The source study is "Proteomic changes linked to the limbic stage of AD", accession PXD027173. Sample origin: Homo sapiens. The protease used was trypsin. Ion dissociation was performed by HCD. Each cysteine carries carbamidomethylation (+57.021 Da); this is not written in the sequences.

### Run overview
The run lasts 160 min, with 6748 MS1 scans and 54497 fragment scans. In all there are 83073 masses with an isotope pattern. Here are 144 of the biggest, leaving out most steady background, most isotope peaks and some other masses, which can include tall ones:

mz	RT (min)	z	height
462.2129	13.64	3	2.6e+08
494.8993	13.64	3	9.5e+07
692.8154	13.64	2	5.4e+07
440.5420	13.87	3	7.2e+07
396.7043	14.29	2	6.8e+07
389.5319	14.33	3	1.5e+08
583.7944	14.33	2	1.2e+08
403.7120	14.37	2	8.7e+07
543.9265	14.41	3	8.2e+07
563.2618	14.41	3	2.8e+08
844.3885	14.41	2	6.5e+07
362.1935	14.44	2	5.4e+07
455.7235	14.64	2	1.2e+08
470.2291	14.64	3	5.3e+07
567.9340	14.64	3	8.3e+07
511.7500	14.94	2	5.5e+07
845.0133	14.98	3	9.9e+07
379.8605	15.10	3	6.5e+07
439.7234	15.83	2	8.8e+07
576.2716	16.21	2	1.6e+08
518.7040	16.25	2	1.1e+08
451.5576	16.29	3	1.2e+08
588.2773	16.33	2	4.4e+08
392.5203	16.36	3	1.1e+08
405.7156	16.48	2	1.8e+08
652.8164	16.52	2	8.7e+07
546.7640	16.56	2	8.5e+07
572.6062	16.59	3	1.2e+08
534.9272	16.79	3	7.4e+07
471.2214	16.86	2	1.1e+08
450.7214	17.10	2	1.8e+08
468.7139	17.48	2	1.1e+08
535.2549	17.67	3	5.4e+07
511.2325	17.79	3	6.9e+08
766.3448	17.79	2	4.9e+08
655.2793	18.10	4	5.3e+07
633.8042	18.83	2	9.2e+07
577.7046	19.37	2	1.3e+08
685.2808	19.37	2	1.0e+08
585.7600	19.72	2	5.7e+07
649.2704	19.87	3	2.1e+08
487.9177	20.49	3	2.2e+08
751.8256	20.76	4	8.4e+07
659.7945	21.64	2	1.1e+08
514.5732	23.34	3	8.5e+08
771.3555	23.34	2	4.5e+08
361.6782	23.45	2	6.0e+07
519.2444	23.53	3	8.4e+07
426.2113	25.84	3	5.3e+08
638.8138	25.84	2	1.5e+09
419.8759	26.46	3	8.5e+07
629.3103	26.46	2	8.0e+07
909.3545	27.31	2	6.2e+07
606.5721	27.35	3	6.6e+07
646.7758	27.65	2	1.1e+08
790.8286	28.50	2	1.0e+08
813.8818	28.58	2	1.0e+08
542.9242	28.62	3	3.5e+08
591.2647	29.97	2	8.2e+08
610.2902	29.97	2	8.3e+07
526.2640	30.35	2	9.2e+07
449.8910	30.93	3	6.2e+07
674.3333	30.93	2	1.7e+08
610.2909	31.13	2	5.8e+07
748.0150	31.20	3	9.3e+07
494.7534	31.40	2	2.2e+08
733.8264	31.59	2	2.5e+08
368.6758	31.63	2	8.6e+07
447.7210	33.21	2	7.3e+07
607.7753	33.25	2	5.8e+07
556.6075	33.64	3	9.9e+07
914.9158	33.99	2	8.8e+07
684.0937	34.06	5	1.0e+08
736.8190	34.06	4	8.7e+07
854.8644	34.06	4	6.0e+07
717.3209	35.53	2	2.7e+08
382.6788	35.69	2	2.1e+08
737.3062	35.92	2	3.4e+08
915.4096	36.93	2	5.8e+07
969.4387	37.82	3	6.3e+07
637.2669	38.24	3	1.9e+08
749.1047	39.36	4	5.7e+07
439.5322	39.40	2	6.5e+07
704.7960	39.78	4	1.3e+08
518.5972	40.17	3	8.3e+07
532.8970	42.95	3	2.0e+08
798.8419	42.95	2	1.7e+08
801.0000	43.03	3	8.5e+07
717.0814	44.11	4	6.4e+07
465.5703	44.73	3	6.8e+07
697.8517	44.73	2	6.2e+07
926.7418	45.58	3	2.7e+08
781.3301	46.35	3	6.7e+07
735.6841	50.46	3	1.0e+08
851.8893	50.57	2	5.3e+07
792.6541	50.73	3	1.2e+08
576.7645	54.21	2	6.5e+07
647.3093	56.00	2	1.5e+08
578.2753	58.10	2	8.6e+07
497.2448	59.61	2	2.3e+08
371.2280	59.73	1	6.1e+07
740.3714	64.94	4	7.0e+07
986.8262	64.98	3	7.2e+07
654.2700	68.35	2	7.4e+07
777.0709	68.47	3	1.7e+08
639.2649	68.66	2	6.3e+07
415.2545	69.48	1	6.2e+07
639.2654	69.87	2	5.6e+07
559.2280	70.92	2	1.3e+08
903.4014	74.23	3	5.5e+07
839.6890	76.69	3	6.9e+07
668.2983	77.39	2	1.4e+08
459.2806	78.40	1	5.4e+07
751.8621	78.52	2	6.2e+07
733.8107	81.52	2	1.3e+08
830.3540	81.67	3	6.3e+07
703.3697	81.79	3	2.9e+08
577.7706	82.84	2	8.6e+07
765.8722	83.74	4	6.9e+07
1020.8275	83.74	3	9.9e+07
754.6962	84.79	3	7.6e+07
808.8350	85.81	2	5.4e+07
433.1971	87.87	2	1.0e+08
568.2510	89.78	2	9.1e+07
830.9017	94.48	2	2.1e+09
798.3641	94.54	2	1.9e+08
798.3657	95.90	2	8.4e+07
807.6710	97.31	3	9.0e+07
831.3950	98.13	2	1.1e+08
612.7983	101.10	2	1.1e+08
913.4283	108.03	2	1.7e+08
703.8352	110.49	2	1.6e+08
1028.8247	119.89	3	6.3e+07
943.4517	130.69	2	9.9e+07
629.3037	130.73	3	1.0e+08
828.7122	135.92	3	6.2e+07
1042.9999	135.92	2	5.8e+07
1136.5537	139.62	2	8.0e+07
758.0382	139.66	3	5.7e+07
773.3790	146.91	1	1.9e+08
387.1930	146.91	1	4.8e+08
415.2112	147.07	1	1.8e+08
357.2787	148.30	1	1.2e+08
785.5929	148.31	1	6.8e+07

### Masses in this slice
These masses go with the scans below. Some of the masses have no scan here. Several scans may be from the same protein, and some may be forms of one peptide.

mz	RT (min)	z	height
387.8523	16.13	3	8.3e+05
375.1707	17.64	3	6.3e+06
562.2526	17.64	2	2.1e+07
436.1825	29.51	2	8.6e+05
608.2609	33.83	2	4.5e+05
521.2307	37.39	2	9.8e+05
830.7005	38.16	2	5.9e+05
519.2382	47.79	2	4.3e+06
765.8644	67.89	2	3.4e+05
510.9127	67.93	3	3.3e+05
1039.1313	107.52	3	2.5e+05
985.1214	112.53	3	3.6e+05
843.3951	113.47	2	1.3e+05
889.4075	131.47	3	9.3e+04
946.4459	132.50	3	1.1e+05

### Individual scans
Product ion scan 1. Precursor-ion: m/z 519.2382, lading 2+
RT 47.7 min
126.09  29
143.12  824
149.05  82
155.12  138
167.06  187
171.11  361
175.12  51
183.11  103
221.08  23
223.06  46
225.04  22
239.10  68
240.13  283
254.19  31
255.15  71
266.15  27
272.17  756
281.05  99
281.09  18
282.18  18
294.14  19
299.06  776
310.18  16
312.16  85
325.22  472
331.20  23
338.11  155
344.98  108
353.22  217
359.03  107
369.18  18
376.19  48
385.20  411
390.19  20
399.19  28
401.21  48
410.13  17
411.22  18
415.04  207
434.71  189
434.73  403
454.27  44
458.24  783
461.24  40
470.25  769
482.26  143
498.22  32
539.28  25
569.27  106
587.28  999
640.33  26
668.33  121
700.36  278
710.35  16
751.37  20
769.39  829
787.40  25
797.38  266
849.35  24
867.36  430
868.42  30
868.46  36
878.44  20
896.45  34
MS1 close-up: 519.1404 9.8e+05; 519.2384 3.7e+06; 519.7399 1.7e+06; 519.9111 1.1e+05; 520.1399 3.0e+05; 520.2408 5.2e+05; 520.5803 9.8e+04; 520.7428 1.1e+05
Fragment ions: 175.12 y1 +R, 272.17 y2 +P, 401.21 y3 +E, 458.24 y4 +G, 587.28 y5 +E, 294.14 y5++, 700.36 y6 +L, 867.36 y7 +S[Phospho], 171.11 b2 +AV, 338.11 b3 +S[Phospho], 255.15 y2-NH3, 569.27 y5-H2O, 769.39 y7-H3PO4, 849.35 y7-H2O, 385.20 y7-H3PO4++, 868.46 y8-H3PO4, 434.73 y8-H3PO4++, 240.13 b3-H3PO4, 353.22 b4-H3PO4, 482.26 b5-H3PO4, 539.28 b6-H3PO4, 668.33 b7-H3PO4, 143.12 a2, 470.25 p-H3PO4++, 281.09 internal S[Phospho]L, 410.13 internal S[Phospho]LE
Sequence: AVS[Phospho]LEGEPR, secure, 99%

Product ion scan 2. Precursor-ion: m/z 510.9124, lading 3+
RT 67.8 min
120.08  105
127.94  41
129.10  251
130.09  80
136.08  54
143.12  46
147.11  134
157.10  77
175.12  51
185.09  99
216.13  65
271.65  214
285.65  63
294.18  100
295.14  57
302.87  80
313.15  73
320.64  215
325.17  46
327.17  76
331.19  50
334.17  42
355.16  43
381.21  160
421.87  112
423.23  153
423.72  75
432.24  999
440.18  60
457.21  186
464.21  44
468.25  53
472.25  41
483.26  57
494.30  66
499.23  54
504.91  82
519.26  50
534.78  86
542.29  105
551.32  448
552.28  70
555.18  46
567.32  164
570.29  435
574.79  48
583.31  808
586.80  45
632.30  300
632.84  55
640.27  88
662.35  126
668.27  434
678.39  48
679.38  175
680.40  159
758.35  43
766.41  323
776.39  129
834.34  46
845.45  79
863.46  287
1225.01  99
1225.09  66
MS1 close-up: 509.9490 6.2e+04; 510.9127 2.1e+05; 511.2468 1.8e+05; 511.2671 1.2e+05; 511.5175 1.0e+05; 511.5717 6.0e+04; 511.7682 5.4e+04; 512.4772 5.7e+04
Fragment ions: 147.11 y1 +K, 294.18 y2 +F, 381.21 y3 +S, 494.30 y4 +L, 551.32 y5 +G, 679.38 y6 +Q, 766.41 y7 +S, 863.46 y8 +P, 432.24 y8++, 216.13 b2 +SK, 555.18 b5 +DS[Phospho]G, 668.27 b6 +L, 129.10 y1-H2O, 130.09 y1-NH3, 662.35 y6-NH3, 331.19 y6-H2O++, 845.45 y8-H2O, 423.23 y8-H2O++, 423.72 y8-NH3++, 313.15 b3-H2O, 457.21 b5-H3PO4, 570.29 b6-H3PO4, 285.65 b6-H3PO4++, 334.17 b7-H3PO4++, 834.34 b8-H2O, 640.27 a6, 504.91 p-H2O+++, 157.10 internal PS-CO, 185.09 internal PS, 483.26 internal PSQGL, 120.08 imm. F
Sequence: SKDS[Phospho]GLPSQGLSFK, favoured, 70% / S[Phospho]KDSGLPSQGLSFK, outside chance, 30%
Positional isomers that this scan does not fully resolve.

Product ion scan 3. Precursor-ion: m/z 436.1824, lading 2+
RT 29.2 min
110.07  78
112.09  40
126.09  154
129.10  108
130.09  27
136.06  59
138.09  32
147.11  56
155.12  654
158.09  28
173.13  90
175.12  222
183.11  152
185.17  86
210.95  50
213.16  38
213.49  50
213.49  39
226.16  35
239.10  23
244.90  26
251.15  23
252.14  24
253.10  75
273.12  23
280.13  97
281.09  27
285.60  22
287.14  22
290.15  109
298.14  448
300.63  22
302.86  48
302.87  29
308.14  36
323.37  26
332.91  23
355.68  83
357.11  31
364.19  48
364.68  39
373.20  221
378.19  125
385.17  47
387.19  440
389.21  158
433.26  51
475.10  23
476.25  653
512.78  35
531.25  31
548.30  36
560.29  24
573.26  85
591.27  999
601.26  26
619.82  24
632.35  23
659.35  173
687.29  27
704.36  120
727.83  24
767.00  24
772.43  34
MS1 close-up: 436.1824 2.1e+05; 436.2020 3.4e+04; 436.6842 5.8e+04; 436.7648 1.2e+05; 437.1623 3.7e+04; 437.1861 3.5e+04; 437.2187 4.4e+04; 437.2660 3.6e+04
Fragment ions: 175.12 y1 +R, 290.15 y2 +D, 389.21 y3 +V, 476.25 y4 +S, 591.27 y5 +D, 704.36 y6 +L, 281.09 b2 +S[Phospho]L, 158.09 y1-NH3, 273.12 y2-NH3, 573.26 y5-H2O, 287.14 y5-H2O++, 183.11 b2-H3PO4, 298.14 b3-H3PO4, 385.17 b4-H3PO4, 253.10 a2, 387.19 p-H3PO4++, 112.09 imm. R-NH3
Sequence: S[Phospho]LDSVDR, secure, 98%

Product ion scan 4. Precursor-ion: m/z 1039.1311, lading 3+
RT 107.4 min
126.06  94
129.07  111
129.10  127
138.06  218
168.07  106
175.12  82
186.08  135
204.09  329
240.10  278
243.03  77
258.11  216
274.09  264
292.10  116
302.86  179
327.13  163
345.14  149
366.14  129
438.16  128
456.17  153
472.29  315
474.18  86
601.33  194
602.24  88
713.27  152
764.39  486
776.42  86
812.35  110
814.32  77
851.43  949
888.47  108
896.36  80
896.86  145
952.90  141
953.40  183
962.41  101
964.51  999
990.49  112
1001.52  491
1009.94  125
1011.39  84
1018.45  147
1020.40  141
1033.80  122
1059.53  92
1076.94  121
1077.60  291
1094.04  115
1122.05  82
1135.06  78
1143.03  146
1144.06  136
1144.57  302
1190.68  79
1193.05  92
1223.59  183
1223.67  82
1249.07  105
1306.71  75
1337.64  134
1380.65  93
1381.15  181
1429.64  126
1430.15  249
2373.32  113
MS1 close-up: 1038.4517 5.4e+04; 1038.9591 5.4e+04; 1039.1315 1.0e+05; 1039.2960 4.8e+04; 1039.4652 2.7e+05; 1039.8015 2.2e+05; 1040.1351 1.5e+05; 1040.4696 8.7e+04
Fragment ions: 175.12 y1 +R, 472.29 y4 +PVT, 601.33 y5 +E, 764.39 y6 +Y, 851.43 y7 +S, 964.51 y8 +L, 1077.60 y9 +I, 1190.68 y10 +L, 888.47 y15++, 1001.52 y17++ +PE, 1193.05 y20++ +TS[Phospho]D, 1429.64 y24++, 258.11 b2 +EQ, 345.14 b3 +S, 474.18 b4 +E, 602.24 b5 +Q, 1144.06 y20-H3PO4++, 1249.07 y21-NH3++, 1380.65 y24-H3PO4++, 240.10 b2-H2O, 327.13 b3-H2O, 456.17 b4-H2O, 713.27 b6-H2O, 814.32 b7-H2O, 1011.39 b17-NH3++, 1144.57 y20-H3PO4++ iso1, 1381.15 y24-H3PO4++ iso1, 1430.15 y24++ iso1
Sequence: EQSEQETS[Phospho]DPERGQEDLILSYEPVTR, favoured, 70% / EQSEQET[Phospho]SDPERGQEDLILSYEPVTR, outside chance, 25%
Positional isomers that this scan does not fully resolve.

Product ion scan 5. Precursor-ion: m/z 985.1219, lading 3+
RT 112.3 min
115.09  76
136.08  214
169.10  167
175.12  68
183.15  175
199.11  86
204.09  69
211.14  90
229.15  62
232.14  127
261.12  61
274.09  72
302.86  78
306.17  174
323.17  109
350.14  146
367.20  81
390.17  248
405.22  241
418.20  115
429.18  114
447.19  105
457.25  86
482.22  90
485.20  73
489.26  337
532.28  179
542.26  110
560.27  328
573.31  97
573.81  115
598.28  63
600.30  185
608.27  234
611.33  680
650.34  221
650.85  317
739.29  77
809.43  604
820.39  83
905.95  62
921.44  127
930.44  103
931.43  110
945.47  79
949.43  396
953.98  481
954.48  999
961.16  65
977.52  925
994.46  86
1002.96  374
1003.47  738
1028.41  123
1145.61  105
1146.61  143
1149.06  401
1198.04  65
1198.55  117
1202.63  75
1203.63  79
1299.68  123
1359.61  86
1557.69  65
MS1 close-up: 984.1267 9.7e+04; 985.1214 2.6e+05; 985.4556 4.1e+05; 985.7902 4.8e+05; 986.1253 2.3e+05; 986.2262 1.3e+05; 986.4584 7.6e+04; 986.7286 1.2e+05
Fragment ions: 175.12 y1 +R, 232.14 y2 +G, 457.25 y5 +PGA, 611.33 y7 +PG, 306.17 y7++, 809.43 y9 +PT, 405.22 y9++, 977.52 y11 +PA, 489.26 y11++, 1145.61 y13 +PA, 573.31 y13++, 1202.63 y14 +G, 1299.68 y15 +P, 650.34 y15++, 1002.96 y22++, 350.14 b3 +EGY, 447.19 b4 +P, 560.27 b5 +L, 820.39 b7 +PY, 949.43 b8 +E, 953.98 y22-H3PO4++, 994.46 y22-NH3++, 429.18 b4-H2O, 542.26 b5-H2O, 532.28 a5, 921.44 a8, 169.10 internal PA, 183.15 internal PL-CO, 199.11 internal PT, 211.14 internal PL, 261.12 internal YP, 323.17 internal PGPA, 367.20 internal PPAT, 390.17 internal PYE, 482.22 internal PPATD, 600.30 internal PLPYE, 136.08 imm. Y, 573.81 y13++ iso1, 650.85 y15++ iso1, 954.48 y22-H3PO4++ iso1, 1003.47 y22++ iso1, 1146.61 y13 iso1, 1203.63 y14 iso1
Sequence: EGYPLPYEPPATDGS[Phospho]PGPAPAPTPGPGAGR, favoured, 75% / EGYPLPYEPPAT[Phospho]DGSPGPAPAPTPGPGAGR, outside chance, 15%
Positional isomers that this scan does not fully resolve.

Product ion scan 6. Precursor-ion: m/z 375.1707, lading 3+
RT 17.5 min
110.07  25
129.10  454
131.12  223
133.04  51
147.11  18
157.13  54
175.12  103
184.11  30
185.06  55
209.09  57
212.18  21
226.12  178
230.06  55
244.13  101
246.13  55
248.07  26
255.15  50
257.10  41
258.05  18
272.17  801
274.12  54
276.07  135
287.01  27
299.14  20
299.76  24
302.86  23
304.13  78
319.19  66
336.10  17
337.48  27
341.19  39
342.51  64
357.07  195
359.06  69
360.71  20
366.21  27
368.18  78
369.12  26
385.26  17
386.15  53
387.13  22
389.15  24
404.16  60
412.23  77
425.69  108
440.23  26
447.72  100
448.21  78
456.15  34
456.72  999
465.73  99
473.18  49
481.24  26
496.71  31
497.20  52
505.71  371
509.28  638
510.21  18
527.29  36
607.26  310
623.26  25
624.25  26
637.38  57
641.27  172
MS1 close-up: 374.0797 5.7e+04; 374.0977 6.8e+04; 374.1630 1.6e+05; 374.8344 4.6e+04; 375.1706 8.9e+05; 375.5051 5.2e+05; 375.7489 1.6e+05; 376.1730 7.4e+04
Fragment ions: 175.12 y1 +R, 272.17 y2 +P, 510.21 y4 +AS[Phospho], 607.26 y5 +P, 304.13 y5++, 368.18 y6++ +K, 425.69 y7++ +D, 505.71 y8++ +C, 337.48 y8+++, 274.12 b2 +LC, 389.15 b3 +D, 255.15 y2-NH3, 341.19 y3-H3PO4, 412.23 y4-H3PO4, 509.28 y5-H3PO4, 637.38 y6-H3PO4, 319.19 y6-H3PO4++, 456.72 y8-H3PO4++, 496.71 y8-H2O++, 497.20 y8-NH3++, 299.14 b5-NH3++, 246.13 a2, 342.51 p-H3PO4+++, 244.13 internal DK, 248.07 internal CD-CO, 276.07 internal CD, 336.10 internal PAS[Phospho], 404.16 internal CDK, 133.04 imm. C(cam)
Sequence: LCDKPAS[Phospho]PR, secure, 99%

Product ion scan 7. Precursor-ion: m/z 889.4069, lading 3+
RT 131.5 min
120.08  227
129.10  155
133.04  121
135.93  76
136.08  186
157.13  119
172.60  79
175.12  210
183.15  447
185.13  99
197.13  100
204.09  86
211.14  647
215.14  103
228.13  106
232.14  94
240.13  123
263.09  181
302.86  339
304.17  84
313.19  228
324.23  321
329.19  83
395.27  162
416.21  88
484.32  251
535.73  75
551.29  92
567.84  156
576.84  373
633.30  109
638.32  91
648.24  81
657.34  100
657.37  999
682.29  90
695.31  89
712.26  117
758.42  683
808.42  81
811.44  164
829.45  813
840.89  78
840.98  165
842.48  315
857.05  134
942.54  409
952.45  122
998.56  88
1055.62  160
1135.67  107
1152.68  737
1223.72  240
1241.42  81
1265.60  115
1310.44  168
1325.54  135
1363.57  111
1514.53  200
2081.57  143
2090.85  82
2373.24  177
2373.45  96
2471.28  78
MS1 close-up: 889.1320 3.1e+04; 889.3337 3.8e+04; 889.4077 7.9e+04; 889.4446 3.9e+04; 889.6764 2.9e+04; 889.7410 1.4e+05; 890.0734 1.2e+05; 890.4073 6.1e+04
Fragment ions: 175.12 y1 +R, 232.14 y2 +G, 657.37 y7, 329.19 y7++, 758.42 y8 +T, 829.45 y9 +A, 942.54 y10 +L, 1055.62 y11 +L, 1152.68 y12 +P, 576.84 y12++, 185.13 b2 +AI, 313.19 b3 +Q, 1241.42 b11, 1514.53 b13 +CL, 811.44 y9-H2O, 567.84 y12-H2O++, 157.13 a2, 183.15 internal LP-CO, 211.14 internal LP, 240.13 internal PAA, 324.23 internal LPL, 395.27 internal PLLA, 133.04 imm. C(cam)
Sequence: AIQAGCS[Phospho]QDDDCLPLLATPAAVSGR, probable, 90%

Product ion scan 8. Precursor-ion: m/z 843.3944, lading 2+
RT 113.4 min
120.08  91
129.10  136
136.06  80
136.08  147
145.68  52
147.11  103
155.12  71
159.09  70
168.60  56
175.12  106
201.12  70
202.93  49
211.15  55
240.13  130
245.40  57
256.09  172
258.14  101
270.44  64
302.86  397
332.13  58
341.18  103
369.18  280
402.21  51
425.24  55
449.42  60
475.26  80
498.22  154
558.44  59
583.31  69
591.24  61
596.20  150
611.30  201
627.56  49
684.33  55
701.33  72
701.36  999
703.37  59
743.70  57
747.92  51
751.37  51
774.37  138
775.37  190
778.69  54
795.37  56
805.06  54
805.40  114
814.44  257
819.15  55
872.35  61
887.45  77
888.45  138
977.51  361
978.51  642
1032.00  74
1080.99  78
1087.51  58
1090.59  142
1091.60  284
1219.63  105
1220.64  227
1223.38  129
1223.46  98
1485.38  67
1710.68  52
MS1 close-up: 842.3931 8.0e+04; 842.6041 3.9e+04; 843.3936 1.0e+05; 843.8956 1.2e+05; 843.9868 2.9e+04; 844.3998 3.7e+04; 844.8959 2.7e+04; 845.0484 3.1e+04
Fragment ions: 175.12 y1 +R, 475.26 y4 +AQT, 701.36 y6 +PE, 814.44 y7 +I, 977.51 y8 +Y, 1090.59 y9 +I, 1219.63 y10 +E, 596.20 b5, 872.35 b7 +IY, 684.33 y6-NH3, 256.09 b3-H3PO4, 369.18 b4-H3PO4, 498.22 b5-H3PO4, 611.30 b6-H3PO4, 774.37 b7-H3PO4, 887.45 b8-H3PO4, 211.15 internal IP, 136.08 imm. Y
Sequence: ADS[Phospho]IEIYIPEAQTR, secure, 99%

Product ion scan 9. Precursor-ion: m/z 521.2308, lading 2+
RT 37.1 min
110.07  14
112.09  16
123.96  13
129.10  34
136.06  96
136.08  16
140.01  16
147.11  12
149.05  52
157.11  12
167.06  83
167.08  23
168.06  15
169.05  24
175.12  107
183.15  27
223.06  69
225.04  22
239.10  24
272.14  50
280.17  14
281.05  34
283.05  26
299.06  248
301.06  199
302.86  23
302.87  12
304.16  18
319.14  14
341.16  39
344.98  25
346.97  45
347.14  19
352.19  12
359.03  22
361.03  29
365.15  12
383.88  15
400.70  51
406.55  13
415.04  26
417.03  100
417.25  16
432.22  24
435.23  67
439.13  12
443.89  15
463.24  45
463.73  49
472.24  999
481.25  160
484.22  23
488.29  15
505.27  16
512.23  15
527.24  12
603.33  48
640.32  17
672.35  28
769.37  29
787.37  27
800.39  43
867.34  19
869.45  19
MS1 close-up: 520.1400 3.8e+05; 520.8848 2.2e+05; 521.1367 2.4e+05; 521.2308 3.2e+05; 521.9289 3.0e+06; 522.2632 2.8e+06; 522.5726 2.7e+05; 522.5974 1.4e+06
Fragment ions: 175.12 y1 +R, 304.16 y2 +E, 417.25 y3 +I, 603.33 y4 +W, 272.14 b2 +RD, 439.13 b3 +S[Phospho], 867.34 b6 +WIE, 157.11 y1-H2O, 672.35 y5-H3PO4, 787.37 y6-H3PO4, 341.16 b3-H3PO4, 527.24 b4-H3PO4, 640.32 b5-H3PO4, 769.37 b6-H3PO4, 472.24 p-H3PO4++, 512.23 p-H2O++, 112.09 imm. R-NH3
Sequence: RDS[Phospho]WIER, secure, 99%

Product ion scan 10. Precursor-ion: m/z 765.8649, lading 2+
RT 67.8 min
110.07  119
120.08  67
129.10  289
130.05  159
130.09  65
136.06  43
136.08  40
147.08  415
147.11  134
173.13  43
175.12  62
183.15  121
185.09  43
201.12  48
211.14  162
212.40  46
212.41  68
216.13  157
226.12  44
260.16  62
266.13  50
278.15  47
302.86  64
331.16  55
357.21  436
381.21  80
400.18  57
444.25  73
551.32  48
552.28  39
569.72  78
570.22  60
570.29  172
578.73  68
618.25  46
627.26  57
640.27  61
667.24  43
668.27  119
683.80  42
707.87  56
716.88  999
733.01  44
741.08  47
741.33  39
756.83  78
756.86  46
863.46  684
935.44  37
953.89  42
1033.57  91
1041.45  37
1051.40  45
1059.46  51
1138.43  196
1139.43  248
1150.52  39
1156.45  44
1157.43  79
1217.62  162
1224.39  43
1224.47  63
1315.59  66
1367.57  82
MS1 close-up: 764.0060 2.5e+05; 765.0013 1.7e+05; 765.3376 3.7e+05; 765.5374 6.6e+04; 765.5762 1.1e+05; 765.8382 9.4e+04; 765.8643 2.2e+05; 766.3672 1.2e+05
Fragment ions: 147.11 y1 +K, 381.21 y3 +SF, 551.32 y5 +GL, 863.46 y8 +PSQ, 1033.57 y10 +GL, 1315.59 y12 +DS[Phospho], 216.13 b2 +SK, 331.16 b3 +D, 668.27 b6 +S[Phospho]GL, 1150.52 b11, 129.10 y1-H2O, 130.09 y1-NH3, 1217.62 y12-H3PO4, 400.18 b4-H3PO4, 570.29 b6-H3PO4, 640.27 a6, 716.88 p-H3PO4++, 756.86 p-H2O++, 173.13 internal LS-CO, 183.15 internal LP-CO, 185.09 internal PS, 201.12 internal LS, 211.14 internal LP, 120.08 imm. F
Sequence: SKDS[Phospho]GLPSQGLSFK, secure, 99%

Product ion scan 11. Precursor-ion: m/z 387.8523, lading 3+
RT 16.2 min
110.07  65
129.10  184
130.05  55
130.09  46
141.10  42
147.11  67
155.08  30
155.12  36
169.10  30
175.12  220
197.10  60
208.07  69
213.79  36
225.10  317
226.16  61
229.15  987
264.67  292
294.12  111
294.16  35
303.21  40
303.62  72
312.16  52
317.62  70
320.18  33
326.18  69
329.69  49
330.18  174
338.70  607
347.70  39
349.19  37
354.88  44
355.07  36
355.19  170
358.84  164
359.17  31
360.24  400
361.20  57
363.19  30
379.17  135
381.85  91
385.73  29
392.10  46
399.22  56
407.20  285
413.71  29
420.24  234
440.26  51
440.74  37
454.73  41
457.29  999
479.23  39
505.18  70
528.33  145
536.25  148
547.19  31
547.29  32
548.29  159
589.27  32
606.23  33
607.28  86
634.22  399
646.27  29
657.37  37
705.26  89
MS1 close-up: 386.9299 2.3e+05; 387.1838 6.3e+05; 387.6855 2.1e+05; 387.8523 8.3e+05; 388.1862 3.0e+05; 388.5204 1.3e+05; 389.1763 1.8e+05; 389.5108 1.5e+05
Fragment ions: 175.12 y1 +R, 303.21 y2 +K, 360.24 y3 +G, 457.29 y4 +P, 229.15 y4++, 528.33 y5 +A, 264.67 y5++, 657.37 y6 +E, 385.73 y7++ +L, 358.84 y9+++ +HS[Phospho], 225.10 b2 +SH, 392.10 b3 +S[Phospho], 505.18 b4 +L, 634.22 b5 +E, 317.62 b5++, 705.26 b6 +A, 440.26 y4-NH3, 320.18 y6-H2O++, 420.24 y8-H3PO4++, 294.12 b3-H3PO4, 407.20 b4-H3PO4, 536.25 b5-H3PO4, 607.28 b6-H3PO4, 197.10 a2, 606.23 a5, 355.19 p-H3PO4+++, 381.85 p-H2O+++, 141.10 internal AP-CO, 155.08 internal PG, 169.10 internal AP, 547.19 internal HS[Phospho]LE, 110.07 imm. H
Sequence: SHS[Phospho]LEAPGKR, secure, 99%

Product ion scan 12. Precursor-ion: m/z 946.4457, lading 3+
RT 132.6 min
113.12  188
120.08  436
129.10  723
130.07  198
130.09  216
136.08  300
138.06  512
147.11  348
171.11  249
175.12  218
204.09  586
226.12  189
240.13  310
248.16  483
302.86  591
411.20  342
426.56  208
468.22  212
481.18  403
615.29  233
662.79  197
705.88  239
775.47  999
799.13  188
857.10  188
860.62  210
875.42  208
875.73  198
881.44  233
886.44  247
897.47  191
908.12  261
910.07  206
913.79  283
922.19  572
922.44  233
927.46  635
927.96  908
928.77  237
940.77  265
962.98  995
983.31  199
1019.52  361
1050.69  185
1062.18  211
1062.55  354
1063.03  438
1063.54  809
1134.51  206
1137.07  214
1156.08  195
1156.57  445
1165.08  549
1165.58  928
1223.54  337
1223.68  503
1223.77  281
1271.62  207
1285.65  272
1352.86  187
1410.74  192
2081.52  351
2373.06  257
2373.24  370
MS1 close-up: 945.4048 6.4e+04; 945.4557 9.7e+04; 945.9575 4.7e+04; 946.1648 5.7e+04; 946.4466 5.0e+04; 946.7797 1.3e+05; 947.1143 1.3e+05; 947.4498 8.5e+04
Fragment ions: 147.11 y1 +K, 248.16 y2 +T, 775.47 y7, 1062.55 y10 +GDD, 927.46 y18++, 962.98 y19++ +A, 1019.52 y20++ +I, 1063.03 y21++ +S, 1165.08 y23++ +GF, 129.10 y1-H2O, 130.09 y1-NH3, 1156.08 y23-H2O++, 1156.57 y23-NH3++, 411.20 b5-H3PO4, 468.22 b6-H3PO4, 615.29 b7-H3PO4, 886.44 b10-H3PO4, 913.79 p-H3PO4+++, 940.77 p-NH3+++, 120.08 imm. F, 927.96 y18++ iso1, 1063.54 y21++ iso1, 1165.58 y23++ iso1
Sequence: GNS[Phospho]GLGFSIAGGTDNPHIGDDPGIFITK, probable, 90%

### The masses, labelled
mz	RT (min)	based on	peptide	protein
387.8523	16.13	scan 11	SHS[Phospho]LEAPGKR	DLGAP3
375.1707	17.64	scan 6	LCDKPAS[Phospho]PR	DLG2
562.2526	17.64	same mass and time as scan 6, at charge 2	LCDKPAS[Phospho]PR	DLG2
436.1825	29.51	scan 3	S[Phospho]LDSVDR	DLGAP3
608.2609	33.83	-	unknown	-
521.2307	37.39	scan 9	RDS[Phospho]WIER	DLGAP3
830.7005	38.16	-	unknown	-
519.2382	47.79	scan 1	AVS[Phospho]LEGEPR	DLG2
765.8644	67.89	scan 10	SKDS[Phospho]GLPSQGLSFK	DLG2
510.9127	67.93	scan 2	SKDS[Phospho]GLPSQGLSFK (site uncertain)	DLG2
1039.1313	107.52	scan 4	EQSEQETS[Phospho]DPERGQEDLILSYEPVTR (site uncertain)	DLG2
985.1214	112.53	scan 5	EGYPLPYEPPATDGS[Phospho]PGPAPAPTPGPGAGR (site uncertain)	DLGAP3
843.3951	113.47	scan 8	ADS[Phospho]IEIYIPEAQTR	DLGAP3 (or a close relative)
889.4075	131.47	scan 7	AIQAGCS[Phospho]QDDDCLPLLATPAAVSGR	DLGAP3
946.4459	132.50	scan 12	GNS[Phospho]GLGFSIAGGTDNPHIGDDPGIFITK	DLG2

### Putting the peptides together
- Scans 1, 2, 4, 6, 10 and 12: 5 peptides of Disks large homolog 2 (DLG2, Q15700). These scans cover residues 104-131, 354-362, 412-420, 550-563 and 649-674 of its 870 residues.
- Scans 3, 5, 7, 8, 9 and 11: 6 peptides of Disks large-associated protein 3 (DLGAP3, O95886). These scans cover residues 184-193, 506-530, 741-777, 932-938 and 965-978 of its 979 residues. 1 of the peptides could also come from a close relative.